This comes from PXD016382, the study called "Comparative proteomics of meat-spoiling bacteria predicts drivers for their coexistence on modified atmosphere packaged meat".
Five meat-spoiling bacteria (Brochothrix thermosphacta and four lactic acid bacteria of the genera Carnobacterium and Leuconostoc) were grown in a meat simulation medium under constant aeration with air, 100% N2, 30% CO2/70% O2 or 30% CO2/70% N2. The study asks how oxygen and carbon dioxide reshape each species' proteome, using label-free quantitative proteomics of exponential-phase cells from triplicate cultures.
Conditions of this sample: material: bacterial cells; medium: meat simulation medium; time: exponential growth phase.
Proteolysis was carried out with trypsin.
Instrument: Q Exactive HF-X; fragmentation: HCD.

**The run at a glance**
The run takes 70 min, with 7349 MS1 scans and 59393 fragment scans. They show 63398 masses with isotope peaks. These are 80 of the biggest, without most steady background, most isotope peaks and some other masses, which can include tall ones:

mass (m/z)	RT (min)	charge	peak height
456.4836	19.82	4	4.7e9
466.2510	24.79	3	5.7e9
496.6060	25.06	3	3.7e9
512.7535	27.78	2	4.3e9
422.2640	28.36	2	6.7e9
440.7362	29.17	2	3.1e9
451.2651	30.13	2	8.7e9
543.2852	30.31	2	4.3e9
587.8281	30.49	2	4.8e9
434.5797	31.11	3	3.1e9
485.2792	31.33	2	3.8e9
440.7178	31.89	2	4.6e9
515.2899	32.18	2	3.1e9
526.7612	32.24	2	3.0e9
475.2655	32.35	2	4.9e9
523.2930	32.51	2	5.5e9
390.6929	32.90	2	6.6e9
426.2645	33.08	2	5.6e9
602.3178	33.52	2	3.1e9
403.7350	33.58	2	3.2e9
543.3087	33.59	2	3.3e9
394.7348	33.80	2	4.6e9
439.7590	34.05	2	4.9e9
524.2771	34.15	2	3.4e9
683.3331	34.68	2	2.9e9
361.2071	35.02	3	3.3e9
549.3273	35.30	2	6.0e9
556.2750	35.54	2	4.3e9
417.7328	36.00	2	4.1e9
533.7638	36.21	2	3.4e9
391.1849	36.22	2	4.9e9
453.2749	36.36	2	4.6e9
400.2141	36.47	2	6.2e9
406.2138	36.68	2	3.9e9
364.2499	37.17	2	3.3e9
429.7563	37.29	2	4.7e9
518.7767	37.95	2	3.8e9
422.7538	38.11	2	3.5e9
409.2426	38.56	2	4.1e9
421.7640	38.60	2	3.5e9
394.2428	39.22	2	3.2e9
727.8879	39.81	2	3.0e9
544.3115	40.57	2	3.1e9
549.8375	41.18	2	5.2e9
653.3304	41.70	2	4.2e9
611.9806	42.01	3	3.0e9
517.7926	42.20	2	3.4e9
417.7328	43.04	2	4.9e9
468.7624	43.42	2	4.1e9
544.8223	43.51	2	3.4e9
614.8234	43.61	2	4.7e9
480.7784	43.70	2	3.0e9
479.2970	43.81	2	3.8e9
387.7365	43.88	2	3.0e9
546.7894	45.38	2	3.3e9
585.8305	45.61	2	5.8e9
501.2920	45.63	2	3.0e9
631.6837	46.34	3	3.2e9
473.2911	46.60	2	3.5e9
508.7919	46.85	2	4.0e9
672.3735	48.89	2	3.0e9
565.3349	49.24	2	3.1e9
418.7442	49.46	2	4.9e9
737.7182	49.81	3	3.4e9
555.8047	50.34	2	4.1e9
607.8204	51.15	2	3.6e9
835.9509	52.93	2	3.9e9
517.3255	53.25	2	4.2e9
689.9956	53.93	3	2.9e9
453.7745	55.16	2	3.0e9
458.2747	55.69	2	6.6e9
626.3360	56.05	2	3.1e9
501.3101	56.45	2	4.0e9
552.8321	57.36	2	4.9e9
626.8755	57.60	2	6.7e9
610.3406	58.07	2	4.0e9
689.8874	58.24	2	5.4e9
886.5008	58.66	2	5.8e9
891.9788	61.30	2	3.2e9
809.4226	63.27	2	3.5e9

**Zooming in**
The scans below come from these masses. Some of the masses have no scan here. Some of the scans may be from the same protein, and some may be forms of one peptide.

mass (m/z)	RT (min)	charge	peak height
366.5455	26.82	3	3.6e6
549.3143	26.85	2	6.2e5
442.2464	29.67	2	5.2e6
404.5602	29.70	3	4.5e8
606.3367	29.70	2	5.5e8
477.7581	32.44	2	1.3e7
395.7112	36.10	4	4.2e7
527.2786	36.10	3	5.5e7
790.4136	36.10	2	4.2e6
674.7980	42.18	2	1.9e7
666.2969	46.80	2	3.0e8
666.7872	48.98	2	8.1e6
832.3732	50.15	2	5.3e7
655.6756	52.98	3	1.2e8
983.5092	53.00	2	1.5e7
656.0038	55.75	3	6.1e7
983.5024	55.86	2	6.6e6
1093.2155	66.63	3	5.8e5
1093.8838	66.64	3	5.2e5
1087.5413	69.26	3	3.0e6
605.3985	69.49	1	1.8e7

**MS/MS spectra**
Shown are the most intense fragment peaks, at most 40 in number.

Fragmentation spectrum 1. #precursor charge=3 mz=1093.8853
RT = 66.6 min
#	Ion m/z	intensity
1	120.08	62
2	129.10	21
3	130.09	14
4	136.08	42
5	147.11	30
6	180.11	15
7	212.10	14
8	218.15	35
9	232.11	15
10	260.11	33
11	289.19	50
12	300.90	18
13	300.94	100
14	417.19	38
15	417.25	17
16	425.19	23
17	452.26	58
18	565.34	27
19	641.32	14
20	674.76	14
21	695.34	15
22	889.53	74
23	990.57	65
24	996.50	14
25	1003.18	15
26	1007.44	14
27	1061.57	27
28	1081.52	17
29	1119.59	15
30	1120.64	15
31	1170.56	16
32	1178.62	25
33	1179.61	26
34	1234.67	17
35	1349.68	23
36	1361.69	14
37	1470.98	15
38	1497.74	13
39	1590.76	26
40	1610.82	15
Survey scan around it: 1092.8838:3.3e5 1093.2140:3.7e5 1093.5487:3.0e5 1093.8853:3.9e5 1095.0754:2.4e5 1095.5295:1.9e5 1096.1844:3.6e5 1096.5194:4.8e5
Fragment ions: 147.11 (y1), 218.15 (y2), 289.19 (y3), 452.26 (y4), 565.34 (y5), 889.53 (y8), 990.57 (y9), 1119.59 (y10), 260.11 (b2), 129.10 (y1-H2O), 130.09 (y1-NH3), 1170.56 (b11-H2O), 232.11 (a2), 212.10 (internal-PN), 120.08 (immonium F), 136.08 (immonium Y)
Candidates, best first:
- QMISLLDDNSAYGFLLM[Oxidation]DNETPNLLYAAK as its M+3 isotope (weak)
- QMISLLDDNSAYGFLLM[Oxidation]DN[Deamidated]ETPNLLYAAK as its M+2 isotope (very weak)
Deamidation and a 13C precursor both add about 1 Da.
Protein: Glutamine--fructose-6-phosphate aminotransferase [isomerizing] (C122C_1809, A0ABM9UYD8)

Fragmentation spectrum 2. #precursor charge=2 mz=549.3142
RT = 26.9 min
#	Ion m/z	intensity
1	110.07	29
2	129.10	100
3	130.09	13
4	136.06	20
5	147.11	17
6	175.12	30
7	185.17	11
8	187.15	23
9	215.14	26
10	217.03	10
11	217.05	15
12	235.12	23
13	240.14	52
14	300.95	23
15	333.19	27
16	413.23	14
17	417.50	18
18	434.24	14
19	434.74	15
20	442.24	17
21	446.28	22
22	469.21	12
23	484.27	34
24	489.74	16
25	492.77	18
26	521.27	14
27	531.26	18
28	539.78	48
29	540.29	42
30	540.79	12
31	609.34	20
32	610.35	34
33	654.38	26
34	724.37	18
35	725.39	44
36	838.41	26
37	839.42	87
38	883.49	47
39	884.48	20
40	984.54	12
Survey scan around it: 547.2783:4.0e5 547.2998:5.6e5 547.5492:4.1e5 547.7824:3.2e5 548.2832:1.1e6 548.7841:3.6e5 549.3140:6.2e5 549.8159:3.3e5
Fragment ions: 175.12 (y1), 413.23 (y3), 484.27 (y4), 654.38 (y6), 883.49 (y9), 442.24 (y9^2), 984.54 (y10), 492.77 (y10^2), 215.14 (b2), 187.15 (a2), 540.29 (parent-H2O^2), 540.79 (parent-NH3^2), 110.07 (immonium H)
Candidates, best first:
- ITGTAGIAHTR (very strong)
Protein: Glutamine--fructose-6-phosphate aminotransferase [isomerizing] (C122C_1809, A0ABM9UYD8)

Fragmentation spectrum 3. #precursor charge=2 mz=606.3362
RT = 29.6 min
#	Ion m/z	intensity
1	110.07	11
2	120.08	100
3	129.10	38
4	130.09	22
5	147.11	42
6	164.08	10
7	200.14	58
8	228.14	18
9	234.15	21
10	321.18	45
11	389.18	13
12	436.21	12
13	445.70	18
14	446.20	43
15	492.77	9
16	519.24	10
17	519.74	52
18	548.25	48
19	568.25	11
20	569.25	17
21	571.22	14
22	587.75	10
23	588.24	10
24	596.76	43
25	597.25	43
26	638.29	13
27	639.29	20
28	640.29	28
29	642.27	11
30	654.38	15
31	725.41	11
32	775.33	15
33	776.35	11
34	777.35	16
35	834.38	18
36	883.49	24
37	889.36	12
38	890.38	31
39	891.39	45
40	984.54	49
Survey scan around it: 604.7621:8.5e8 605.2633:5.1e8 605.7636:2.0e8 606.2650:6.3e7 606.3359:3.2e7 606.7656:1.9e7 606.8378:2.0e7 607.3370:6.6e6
Relative to scan 2, this peptide measures about 114.04 Da heavier. Recurring here: that scan's y6, y9, y10 and y10^2.
Fragment ions: 654.38 (y6), 725.41 (y7), 883.49 (y9), 984.54 (y10), 492.77 (y10^2), 228.14 (b2), 200.14 (a2), 110.07 (immonium H)
Candidates, best first:
- NITGTAGIAHTR (strong)
Protein: Glutamine--fructose-6-phosphate aminotransferase [isomerizing] (C122C_1809, A0ABM9UYD8)

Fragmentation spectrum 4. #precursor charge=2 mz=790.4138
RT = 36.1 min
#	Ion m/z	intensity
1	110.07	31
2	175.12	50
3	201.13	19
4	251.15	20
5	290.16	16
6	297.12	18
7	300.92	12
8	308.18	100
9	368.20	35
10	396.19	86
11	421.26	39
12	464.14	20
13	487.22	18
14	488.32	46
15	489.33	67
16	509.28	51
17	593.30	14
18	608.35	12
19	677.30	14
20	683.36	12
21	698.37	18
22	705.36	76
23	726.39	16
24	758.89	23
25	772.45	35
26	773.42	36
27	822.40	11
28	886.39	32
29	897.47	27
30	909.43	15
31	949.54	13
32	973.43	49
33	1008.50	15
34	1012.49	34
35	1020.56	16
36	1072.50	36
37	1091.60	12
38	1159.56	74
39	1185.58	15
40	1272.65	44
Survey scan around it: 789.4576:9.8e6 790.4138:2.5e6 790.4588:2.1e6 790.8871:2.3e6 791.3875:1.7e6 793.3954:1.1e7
Fragment ions: 175.12 (y1), 698.37 (y6), 897.47 (y8), 1012.49 (y9), 1159.56 (y10), 1272.65 (y11), 705.36 (y12^2), 308.18 (b3), 421.26 (b4), 683.36 (b6), 290.16 (b3-H2O), 201.13 (internal-VT), 251.15 (internal-HL), 110.07 (immonium H)
Candidates, best first:
- AVHLFDAQGHEVTR (very strong)
Protein: Glutamine--fructose-6-phosphate aminotransferase [isomerizing] (C122C_1809, A0ABM9UYD8)

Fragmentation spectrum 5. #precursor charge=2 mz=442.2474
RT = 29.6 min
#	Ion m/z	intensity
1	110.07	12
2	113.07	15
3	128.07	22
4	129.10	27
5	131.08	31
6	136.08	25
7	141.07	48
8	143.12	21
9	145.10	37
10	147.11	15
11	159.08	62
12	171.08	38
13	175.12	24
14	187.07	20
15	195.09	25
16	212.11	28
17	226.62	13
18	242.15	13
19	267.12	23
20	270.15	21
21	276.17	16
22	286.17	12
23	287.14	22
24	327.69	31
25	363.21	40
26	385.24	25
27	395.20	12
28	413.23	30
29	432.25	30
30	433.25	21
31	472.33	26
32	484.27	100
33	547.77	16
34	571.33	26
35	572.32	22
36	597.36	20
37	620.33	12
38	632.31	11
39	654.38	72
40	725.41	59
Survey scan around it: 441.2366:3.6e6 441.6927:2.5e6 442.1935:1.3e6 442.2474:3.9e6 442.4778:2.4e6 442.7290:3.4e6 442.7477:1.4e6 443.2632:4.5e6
Against scan 2, this peptide measures about 214.13 Da lighter. Recurring here: scan 2's y1, y3, y4 and y6.
Fragment ions: 175.12 (y1), 276.17 (y2), 413.23 (y3), 484.27 (y4), 597.36 (y5), 654.38 (y6), 327.69 (y6^2), 725.41 (y7), 363.21 (y7^2), 159.08 (b2), 287.14 (b4), 141.07 (b2-H2O), 212.11 (b3-H2O), 131.08 (a2), 433.25 (parent-H2O^2), 242.15 (internal-AGI), 110.07 (immonium H)
Candidates, best first:
- GTAGIAHTR (very strong)
Protein: Glutamine--fructose-6-phosphate aminotransferase [isomerizing] (C122C_1809, A0ABM9UYD8)

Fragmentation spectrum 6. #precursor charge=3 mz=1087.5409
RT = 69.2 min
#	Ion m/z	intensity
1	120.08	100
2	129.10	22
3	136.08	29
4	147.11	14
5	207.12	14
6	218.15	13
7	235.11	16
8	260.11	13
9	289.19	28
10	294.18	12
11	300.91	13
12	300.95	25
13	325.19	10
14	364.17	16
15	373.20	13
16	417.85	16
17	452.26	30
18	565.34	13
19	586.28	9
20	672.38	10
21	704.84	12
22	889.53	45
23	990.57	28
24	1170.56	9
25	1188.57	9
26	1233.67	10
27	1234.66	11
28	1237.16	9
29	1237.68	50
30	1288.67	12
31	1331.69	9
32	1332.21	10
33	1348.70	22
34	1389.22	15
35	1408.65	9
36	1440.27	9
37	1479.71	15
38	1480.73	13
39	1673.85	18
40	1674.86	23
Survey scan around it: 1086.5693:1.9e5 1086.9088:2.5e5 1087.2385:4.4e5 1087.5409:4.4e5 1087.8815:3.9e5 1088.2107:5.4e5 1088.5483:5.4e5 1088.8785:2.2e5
Fragment ions: 147.11 (y1), 218.15 (y2), 289.19 (y3), 452.26 (y4), 565.34 (y5), 889.53 (y8), 990.57 (y9), 1233.67 (y11), 1348.70 (y12), 1479.71 (y13), 260.11 (b2), 373.20 (b3), 1188.57 (b11), 1408.65 (b13), 129.10 (y1-H2O), 1331.69 (y12-NH3), 1170.56 (b11-H2O), 207.12 (internal-AY-CO), 235.11 (internal-AY), 325.19 (internal-PNL), 672.38 (internal-PNLLYA), 120.08 (immonium F), 136.08 (immonium Y)
Candidates, best first:
- QMISLLDDNSAYGFLLMDNETPNLLYAAK (strong)
Protein: Glutamine--fructose-6-phosphate aminotransferase [isomerizing] (C122C_1809, A0ABM9UYD8)

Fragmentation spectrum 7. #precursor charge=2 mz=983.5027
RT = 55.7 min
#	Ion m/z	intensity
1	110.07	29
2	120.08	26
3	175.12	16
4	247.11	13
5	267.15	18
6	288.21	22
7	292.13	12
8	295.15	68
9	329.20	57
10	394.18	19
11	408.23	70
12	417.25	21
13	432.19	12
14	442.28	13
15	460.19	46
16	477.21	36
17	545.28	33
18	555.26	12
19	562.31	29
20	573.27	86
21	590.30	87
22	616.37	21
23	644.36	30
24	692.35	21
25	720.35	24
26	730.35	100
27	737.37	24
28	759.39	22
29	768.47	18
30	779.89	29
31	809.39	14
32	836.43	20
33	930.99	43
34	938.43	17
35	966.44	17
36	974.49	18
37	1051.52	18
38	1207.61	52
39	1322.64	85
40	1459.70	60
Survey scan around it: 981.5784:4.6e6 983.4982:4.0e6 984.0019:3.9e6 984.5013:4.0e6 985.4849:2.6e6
Fragment ions: 175.12 (y1), 288.21 (y2), 417.25 (y3), 809.39 (y6), 938.43 (y7), 1051.52 (y8), 1207.61 (y10), 1322.64 (y11), 1459.70 (y12), 730.35 (y12^2), 779.89 (y13^2), 836.43 (y14^2), 295.15 (b2), 408.23 (b3), 644.36 (b5), 759.39 (b6), 267.15 (a2), 616.37 (a5), 974.49 (parent-H2O^2), 110.07 (immonium H), 120.08 (immonium F)
Candidates, best first:
- FFLVHN[Deamidated]GVIENYDELR (very strong)
Protein: Glutamine--fructose-6-phosphate aminotransferase [isomerizing] (C122C_1809, A0ABM9UYD8)

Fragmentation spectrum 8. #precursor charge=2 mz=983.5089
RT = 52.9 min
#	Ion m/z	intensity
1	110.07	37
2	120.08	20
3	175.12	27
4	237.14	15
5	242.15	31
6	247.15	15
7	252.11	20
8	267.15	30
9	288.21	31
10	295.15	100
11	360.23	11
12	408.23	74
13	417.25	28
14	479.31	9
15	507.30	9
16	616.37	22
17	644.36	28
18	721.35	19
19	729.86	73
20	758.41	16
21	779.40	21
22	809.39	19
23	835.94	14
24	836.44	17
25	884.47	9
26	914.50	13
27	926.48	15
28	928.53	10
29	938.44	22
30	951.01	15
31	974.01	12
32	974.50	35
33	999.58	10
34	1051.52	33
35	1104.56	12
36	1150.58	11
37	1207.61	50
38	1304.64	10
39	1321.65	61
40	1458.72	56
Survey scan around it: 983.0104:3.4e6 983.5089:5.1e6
Fragment ions: 175.12 (y1), 288.21 (y2), 417.25 (y3), 809.39 (y6), 938.44 (y7), 1051.52 (y8), 1150.58 (y9), 1207.61 (y10), 1321.65 (y11), 1458.72 (y12), 729.86 (y12^2), 779.40 (y13^2), 835.94 (y14^2), 295.15 (b2), 408.23 (b3), 507.30 (b4), 644.36 (b5), 758.41 (b6), 914.50 (b8), 1304.64 (y11-NH3), 721.35 (y12-NH3^2), 267.15 (a2), 479.31 (a4), 616.37 (a5), 974.01 (parent-H2O^2), 974.50 (parent-NH3^2), 237.14 (internal-VH), 252.11 (internal-HN), 360.23 (internal-FLV), 110.07 (immonium H), 120.08 (immonium F), 836.44 (y14^2 M+1)
Candidates, best first:
- FFLVHNGVIENYDELR as its M+1 isotope (very strong)
Protein: Glutamine--fructose-6-phosphate aminotransferase [isomerizing] (C122C_1809, A0ABM9UYD8)

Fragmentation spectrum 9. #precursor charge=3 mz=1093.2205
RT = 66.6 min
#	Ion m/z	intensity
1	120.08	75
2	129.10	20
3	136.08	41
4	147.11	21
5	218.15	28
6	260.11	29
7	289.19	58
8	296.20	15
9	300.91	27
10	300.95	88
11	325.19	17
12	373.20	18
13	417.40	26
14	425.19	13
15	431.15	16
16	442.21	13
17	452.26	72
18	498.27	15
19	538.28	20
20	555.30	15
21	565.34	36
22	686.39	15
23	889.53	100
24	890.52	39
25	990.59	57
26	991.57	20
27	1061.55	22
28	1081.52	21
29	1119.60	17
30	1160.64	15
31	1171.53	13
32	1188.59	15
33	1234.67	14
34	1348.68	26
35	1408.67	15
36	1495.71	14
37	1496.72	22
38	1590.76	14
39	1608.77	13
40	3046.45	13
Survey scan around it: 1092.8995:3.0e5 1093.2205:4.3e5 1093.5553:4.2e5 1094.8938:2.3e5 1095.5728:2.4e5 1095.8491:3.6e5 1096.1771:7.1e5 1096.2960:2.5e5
Fragment ions: 147.11 (y1), 218.15 (y2), 289.19 (y3), 452.26 (y4), 565.34 (y5), 889.53 (y8), 990.59 (y9), 1119.60 (y10), 1348.68 (y12), 1495.71 (y13), 260.11 (b2), 373.20 (b3), 686.39 (b6), 1188.59 (b11), 1408.67 (b13), 129.10 (y1-H2O), 442.21 (b4-H2O), 555.30 (b5-H2O), 1171.53 (b11-NH3), 325.19 (internal-PNL), 120.08 (immonium F), 136.08 (immonium Y), 1496.72 (y13 M+1)
Candidates, best first:
- QMISLLDDNSAYGFLLM[Oxidation]DNETPNLLYAAK as its M+1 isotope (very strong)
Protein: Glutamine--fructose-6-phosphate aminotransferase [isomerizing] (C122C_1809, A0ABM9UYD8)

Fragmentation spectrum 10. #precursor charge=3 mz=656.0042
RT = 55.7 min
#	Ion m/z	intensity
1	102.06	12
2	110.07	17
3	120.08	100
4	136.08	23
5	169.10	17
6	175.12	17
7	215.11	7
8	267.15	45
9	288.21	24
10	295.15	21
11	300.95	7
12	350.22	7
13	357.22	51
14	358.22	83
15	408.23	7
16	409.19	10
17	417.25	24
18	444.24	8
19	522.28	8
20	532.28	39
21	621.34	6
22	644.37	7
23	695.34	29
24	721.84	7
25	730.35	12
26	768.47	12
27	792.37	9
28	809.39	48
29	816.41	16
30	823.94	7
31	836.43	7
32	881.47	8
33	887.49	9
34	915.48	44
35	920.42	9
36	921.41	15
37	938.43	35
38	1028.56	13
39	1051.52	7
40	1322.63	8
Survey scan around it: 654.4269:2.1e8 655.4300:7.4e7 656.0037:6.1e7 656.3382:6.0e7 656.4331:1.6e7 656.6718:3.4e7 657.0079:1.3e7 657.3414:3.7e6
Same neutral mass as scan 7, at another charge and at about the same time. Recurring here: scan 7's y2, y3, y6, y7, y8, y11, y12^2 and y14^2.
Fragment ions: 175.12 (y1), 288.21 (y2), 417.25 (y3), 532.28 (y4), 695.34 (y5), 809.39 (y6), 938.43 (y7), 1051.52 (y8), 1322.63 (y11), 730.35 (y12^2), 836.43 (y14^2), 295.15 (b2), 408.23 (b3), 644.37 (b5), 816.41 (b7), 915.48 (b8), 1028.56 (b9), 792.37 (y6-NH3), 920.42 (y7-H2O), 921.41 (y7-NH3), 721.84 (y12-NH3^2), 267.15 (a2), 887.49 (a8), 350.22 (internal-LVH), 409.19 (internal-VHN[Deamidated]G), 102.06 (immonium E), 110.07 (immonium H), 120.08 (immonium F), 136.08 (immonium Y)
Candidates, best first:
- FFLVHN[Deamidated]GVIENYDELR (very strong)
Protein: Glutamine--fructose-6-phosphate aminotransferase [isomerizing] (C122C_1809, A0ABM9UYD8)

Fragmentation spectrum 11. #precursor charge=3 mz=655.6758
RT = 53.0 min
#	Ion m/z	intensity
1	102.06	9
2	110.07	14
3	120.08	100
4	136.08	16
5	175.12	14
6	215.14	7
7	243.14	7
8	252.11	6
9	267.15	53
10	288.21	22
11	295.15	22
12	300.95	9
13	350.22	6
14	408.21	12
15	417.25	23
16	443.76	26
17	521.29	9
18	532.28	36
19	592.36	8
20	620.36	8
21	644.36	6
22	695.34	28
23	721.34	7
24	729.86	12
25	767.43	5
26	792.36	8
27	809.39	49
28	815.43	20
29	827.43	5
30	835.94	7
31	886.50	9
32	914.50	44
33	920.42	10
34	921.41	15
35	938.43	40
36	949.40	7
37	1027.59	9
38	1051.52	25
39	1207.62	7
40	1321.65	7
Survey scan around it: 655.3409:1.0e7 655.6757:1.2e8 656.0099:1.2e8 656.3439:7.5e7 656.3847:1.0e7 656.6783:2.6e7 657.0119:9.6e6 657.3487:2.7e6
Against scan 10, this peptide measures about 0.99 Da lighter. Shared peaks include that scan's y1, y2, y3, y4, y5, y6, y7 and y8. Moved by the same mass, divided by the ion's charge: scan 10's b7 to 815.43, b8 to 914.50, b9 to 1027.59, y11 to 1321.65, y12^2 to 729.86.
Fragment ions: 175.12 (y1), 288.21 (y2), 417.25 (y3), 532.28 (y4), 695.34 (y5), 809.39 (y6), 938.43 (y7), 1051.52 (y8), 1207.62 (y10), 1321.65 (y11), 729.86 (y12^2), 835.94 (y14^2), 295.15 (b2), 644.36 (b5), 815.43 (b7), 914.50 (b8), 1027.59 (b9), 792.36 (y6-NH3), 920.42 (y7-H2O), 921.41 (y7-NH3), 721.34 (y12-NH3^2), 827.43 (y14-NH3^2), 267.15 (a2), 886.50 (a8), 215.14 (internal-IE-CO), 243.14 (internal-IE), 252.11 (internal-HN), 350.22 (internal-LVH), 102.06 (immonium E), 110.07 (immonium H), 120.08 (immonium F), 136.08 (immonium Y)
Candidates, best first:
- FFLVHNGVIENYDELR (very strong)
Protein: Glutamine--fructose-6-phosphate aminotransferase [isomerizing] (C122C_1809, A0ABM9UYD8)

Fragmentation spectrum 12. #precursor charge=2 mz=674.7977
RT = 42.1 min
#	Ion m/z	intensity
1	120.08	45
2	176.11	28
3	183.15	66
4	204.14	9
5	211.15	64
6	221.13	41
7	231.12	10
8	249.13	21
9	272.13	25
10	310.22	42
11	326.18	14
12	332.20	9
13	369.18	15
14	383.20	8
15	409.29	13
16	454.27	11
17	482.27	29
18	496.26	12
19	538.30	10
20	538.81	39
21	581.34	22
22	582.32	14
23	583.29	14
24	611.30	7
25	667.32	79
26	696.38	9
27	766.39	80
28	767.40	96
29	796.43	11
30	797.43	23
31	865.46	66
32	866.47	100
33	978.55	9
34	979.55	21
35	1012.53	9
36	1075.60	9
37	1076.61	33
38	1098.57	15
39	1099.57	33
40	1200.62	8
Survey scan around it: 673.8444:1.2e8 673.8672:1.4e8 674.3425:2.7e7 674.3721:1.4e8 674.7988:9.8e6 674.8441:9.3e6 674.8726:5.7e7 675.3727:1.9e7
Fragment ions: 120.08 (immonium F)
Candidates, best first:
- ENNM[Oxidation]STFDAFR as its M+1 isotope (weak)
Protein: Glutamine--fructose-6-phosphate aminotransferase [isomerizing] (C122C_1809, A0ABM9UYD8), if the peptide is right

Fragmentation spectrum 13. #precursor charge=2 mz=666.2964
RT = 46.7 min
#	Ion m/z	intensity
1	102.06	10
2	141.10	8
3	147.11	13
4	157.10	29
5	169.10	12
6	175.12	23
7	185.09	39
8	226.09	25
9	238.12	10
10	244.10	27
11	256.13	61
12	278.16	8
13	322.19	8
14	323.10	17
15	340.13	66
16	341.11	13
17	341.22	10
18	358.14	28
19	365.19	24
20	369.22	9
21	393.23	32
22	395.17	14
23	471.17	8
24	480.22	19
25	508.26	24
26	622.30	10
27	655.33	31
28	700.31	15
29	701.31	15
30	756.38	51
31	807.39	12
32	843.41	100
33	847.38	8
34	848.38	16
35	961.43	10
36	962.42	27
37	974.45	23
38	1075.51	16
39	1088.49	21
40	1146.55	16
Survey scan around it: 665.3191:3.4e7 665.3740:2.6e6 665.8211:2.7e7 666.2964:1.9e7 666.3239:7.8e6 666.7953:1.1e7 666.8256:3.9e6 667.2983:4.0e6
Fragment ions: 175.12 (y1), 322.19 (y2), 393.23 (y3), 508.26 (y4), 655.33 (y5), 756.38 (y6), 843.41 (y7), 974.45 (y8), 1088.49 (y9), 244.10 (b2), 358.14 (b3), 226.09 (b2-H2O), 340.13 (b3-H2O), 341.11 (b3-NH3), 471.17 (b4-H2O), 102.06 (a1)
Candidates, best first:
- ENNMSTFDAFR (very strong)
Protein: Glutamine--fructose-6-phosphate aminotransferase [isomerizing] (C122C_1809, A0ABM9UYD8)

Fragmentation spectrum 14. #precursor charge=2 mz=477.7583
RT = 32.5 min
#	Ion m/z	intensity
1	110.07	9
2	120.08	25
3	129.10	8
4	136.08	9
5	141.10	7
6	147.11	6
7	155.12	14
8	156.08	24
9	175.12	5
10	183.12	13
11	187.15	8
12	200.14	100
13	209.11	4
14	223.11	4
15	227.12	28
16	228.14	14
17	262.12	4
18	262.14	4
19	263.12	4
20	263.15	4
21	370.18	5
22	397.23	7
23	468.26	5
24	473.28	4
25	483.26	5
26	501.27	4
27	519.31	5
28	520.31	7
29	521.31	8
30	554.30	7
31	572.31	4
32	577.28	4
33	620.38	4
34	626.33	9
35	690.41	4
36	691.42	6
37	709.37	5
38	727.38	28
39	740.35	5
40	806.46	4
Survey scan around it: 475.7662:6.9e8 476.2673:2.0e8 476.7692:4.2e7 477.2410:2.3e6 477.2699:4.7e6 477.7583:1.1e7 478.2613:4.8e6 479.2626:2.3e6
Against scan 3, the neutral mass is about 257.16 Da lighter. The peaks in common include that scan's b2. Shifted by that mass: that scan's y6 to 397.23 (y4 here), y7 to 468.26 (y5 here), y9 to 626.33 (y7 here), y10 to 727.38 (y8 here).
Fragment ions: 156.08 (y1), 227.12 (y2), 397.23 (y4), 468.26 (y5), 626.33 (y7), 727.38 (y8), 228.14 (b2), 209.11 (y2-H2O), 709.37 (y8-H2O), 200.14 (a2), 110.07 (immonium H)
Candidates, best first:
- NITGTAGIAH (very strong)
Protein: Glutamine--fructose-6-phosphate aminotransferase [isomerizing] (C122C_1809, A0ABM9UYD8)

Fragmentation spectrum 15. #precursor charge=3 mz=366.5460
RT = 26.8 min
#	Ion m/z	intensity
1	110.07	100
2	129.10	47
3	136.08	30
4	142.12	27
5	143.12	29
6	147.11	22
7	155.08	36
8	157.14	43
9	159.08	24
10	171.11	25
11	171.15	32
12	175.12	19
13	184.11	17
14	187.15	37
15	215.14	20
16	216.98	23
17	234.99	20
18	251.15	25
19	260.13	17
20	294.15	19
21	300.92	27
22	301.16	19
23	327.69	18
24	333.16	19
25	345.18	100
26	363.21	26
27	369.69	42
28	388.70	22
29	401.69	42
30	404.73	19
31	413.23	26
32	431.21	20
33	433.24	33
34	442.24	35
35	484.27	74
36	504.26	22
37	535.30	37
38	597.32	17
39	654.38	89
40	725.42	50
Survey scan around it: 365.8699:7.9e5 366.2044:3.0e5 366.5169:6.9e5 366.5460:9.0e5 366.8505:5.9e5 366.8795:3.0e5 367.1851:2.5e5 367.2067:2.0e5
Same neutral mass as scan 2, in a different charge state and at about the same time. The peaks in common include that scan's b2, y1, y3, y4, y6 and y9^2.
Fragment ions: 175.12 (y1), 413.23 (y3), 484.27 (y4), 654.38 (y6), 327.69 (y6^2), 725.42 (y7), 363.21 (y7^2), 442.24 (y9^2), 215.14 (b2), 404.73 (y8-H2O^2), 433.24 (y9-H2O^2), 187.15 (a2), 143.12 (internal-GI-CO), 159.08 (internal-TG), 171.11 (internal-GI), 260.13 (internal-TGT), 110.07 (immonium H)
Candidates, best first:
- ITGTAGIAHTR (very strong)
Protein: Glutamine--fructose-6-phosphate aminotransferase [isomerizing] (C122C_1809, A0ABM9UYD8)

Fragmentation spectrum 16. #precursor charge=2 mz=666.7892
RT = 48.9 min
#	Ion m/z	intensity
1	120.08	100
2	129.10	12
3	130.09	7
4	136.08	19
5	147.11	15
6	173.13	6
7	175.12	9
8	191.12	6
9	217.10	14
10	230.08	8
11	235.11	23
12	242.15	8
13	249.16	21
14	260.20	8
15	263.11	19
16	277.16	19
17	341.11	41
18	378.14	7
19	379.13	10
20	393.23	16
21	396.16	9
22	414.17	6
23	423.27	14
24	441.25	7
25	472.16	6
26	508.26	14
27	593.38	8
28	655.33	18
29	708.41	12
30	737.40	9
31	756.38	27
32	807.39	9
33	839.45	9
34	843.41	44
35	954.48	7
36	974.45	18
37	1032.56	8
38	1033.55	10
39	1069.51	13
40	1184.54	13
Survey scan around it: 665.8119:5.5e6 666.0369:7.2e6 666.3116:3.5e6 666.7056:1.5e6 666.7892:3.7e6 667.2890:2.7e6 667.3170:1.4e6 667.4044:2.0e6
Against scan 13, the neutral mass is about 0.99 Da heavier. The peaks in common include that scan's y1, y3, y4, y5, y6, y7 and y8.
Fragment ions: 175.12 (y1), 393.23 (y3), 508.26 (y4), 655.33 (y5), 756.38 (y6), 843.41 (y7), 974.45 (y8), 341.11 (b3-H2O), 472.16 (b4-H2O), 230.08 (internal-N[Deamidated]N), 235.11 (internal-FD-CO), 263.11 (internal-FD), 120.08 (immonium F)
Candidates, best first:
- EN[Deamidated]NMSTFDAFR (moderate)
- ENN[Deamidated]MSTFDAFR (very weak)
Same sequence; the site is what is uncertain.
Protein: Glutamine--fructose-6-phosphate aminotransferase [isomerizing] (C122C_1809, A0ABM9UYD8)

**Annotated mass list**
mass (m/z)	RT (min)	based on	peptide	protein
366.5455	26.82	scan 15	ITGTAGIAHTR	Glutamine--fructose-6-phosphate aminotransferase [isomerizing] (A0ABM9UYD8)
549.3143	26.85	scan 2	ITGTAGIAHTR	Glutamine--fructose-6-phosphate aminotransferase [isomerizing] (A0ABM9UYD8)
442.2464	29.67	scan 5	GTAGIAHTR	Glutamine--fructose-6-phosphate aminotransferase [isomerizing] (A0ABM9UYD8)
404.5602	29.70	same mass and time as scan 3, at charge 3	NITGTAGIAHTR	Glutamine--fructose-6-phosphate aminotransferase [isomerizing] (A0ABM9UYD8)
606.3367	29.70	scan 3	NITGTAGIAHTR	Glutamine--fructose-6-phosphate aminotransferase [isomerizing] (A0ABM9UYD8)
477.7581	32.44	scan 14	NITGTAGIAH	Glutamine--fructose-6-phosphate aminotransferase [isomerizing] (A0ABM9UYD8)
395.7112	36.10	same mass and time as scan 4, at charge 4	AVHLFDAQGHEVTR	Glutamine--fructose-6-phosphate aminotransferase [isomerizing] (A0ABM9UYD8)
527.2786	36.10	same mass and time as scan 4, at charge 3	AVHLFDAQGHEVTR	Glutamine--fructose-6-phosphate aminotransferase [isomerizing] (A0ABM9UYD8)
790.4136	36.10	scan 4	AVHLFDAQGHEVTR	Glutamine--fructose-6-phosphate aminotransferase [isomerizing] (A0ABM9UYD8)
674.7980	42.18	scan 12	ENNM[Oxidation]STFDAFR as its M+1 isotope (uncertain)	Glutamine--fructose-6-phosphate aminotransferase [isomerizing] (A0ABM9UYD8), if the peptide is right
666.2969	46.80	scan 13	ENNMSTFDAFR	Glutamine--fructose-6-phosphate aminotransferase [isomerizing] (A0ABM9UYD8)
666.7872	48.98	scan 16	EN[Deamidated]NMSTFDAFR (site uncertain)	Glutamine--fructose-6-phosphate aminotransferase [isomerizing] (A0ABM9UYD8)
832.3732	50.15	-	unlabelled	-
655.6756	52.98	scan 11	FFLVHNGVIENYDELR	Glutamine--fructose-6-phosphate aminotransferase [isomerizing] (A0ABM9UYD8)
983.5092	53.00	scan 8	FFLVHNGVIENYDELR as its M+1 isotope	Glutamine--fructose-6-phosphate aminotransferase [isomerizing] (A0ABM9UYD8)
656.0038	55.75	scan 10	FFLVHN[Deamidated]GVIENYDELR	Glutamine--fructose-6-phosphate aminotransferase [isomerizing] (A0ABM9UYD8)
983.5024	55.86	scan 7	FFLVHN[Deamidated]GVIENYDELR	Glutamine--fructose-6-phosphate aminotransferase [isomerizing] (A0ABM9UYD8)
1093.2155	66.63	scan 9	QMISLLDDNSAYGFLLM[Oxidation]DNETPNLLYAAK as its M+1 isotope	Glutamine--fructose-6-phosphate aminotransferase [isomerizing] (A0ABM9UYD8)
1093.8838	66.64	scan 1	QMISLLDDNSAYGFLLM[Oxidation]DNETPNLLYAAK as its M+3 isotope (uncertain)	Glutamine--fructose-6-phosphate aminotransferase [isomerizing] (A0ABM9UYD8)
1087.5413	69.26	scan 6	QMISLLDDNSAYGFLLMDNETPNLLYAAK	Glutamine--fructose-6-phosphate aminotransferase [isomerizing] (A0ABM9UYD8)
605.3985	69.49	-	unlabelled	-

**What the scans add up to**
- Scans 1, 2, 3, 4, 5, 6, 7, 8, 9, 10, 11, 13, 14, 15 and 16: 8 peptides of Glutamine--fructose-6-phosphate aminotransferase [isomerizing] (C122C_1809, A0ABM9UYD8). These scans cover residues 63-74, 96-111, 139-178 and 223-236 of its 601 residues. Scan 12 may belong here too.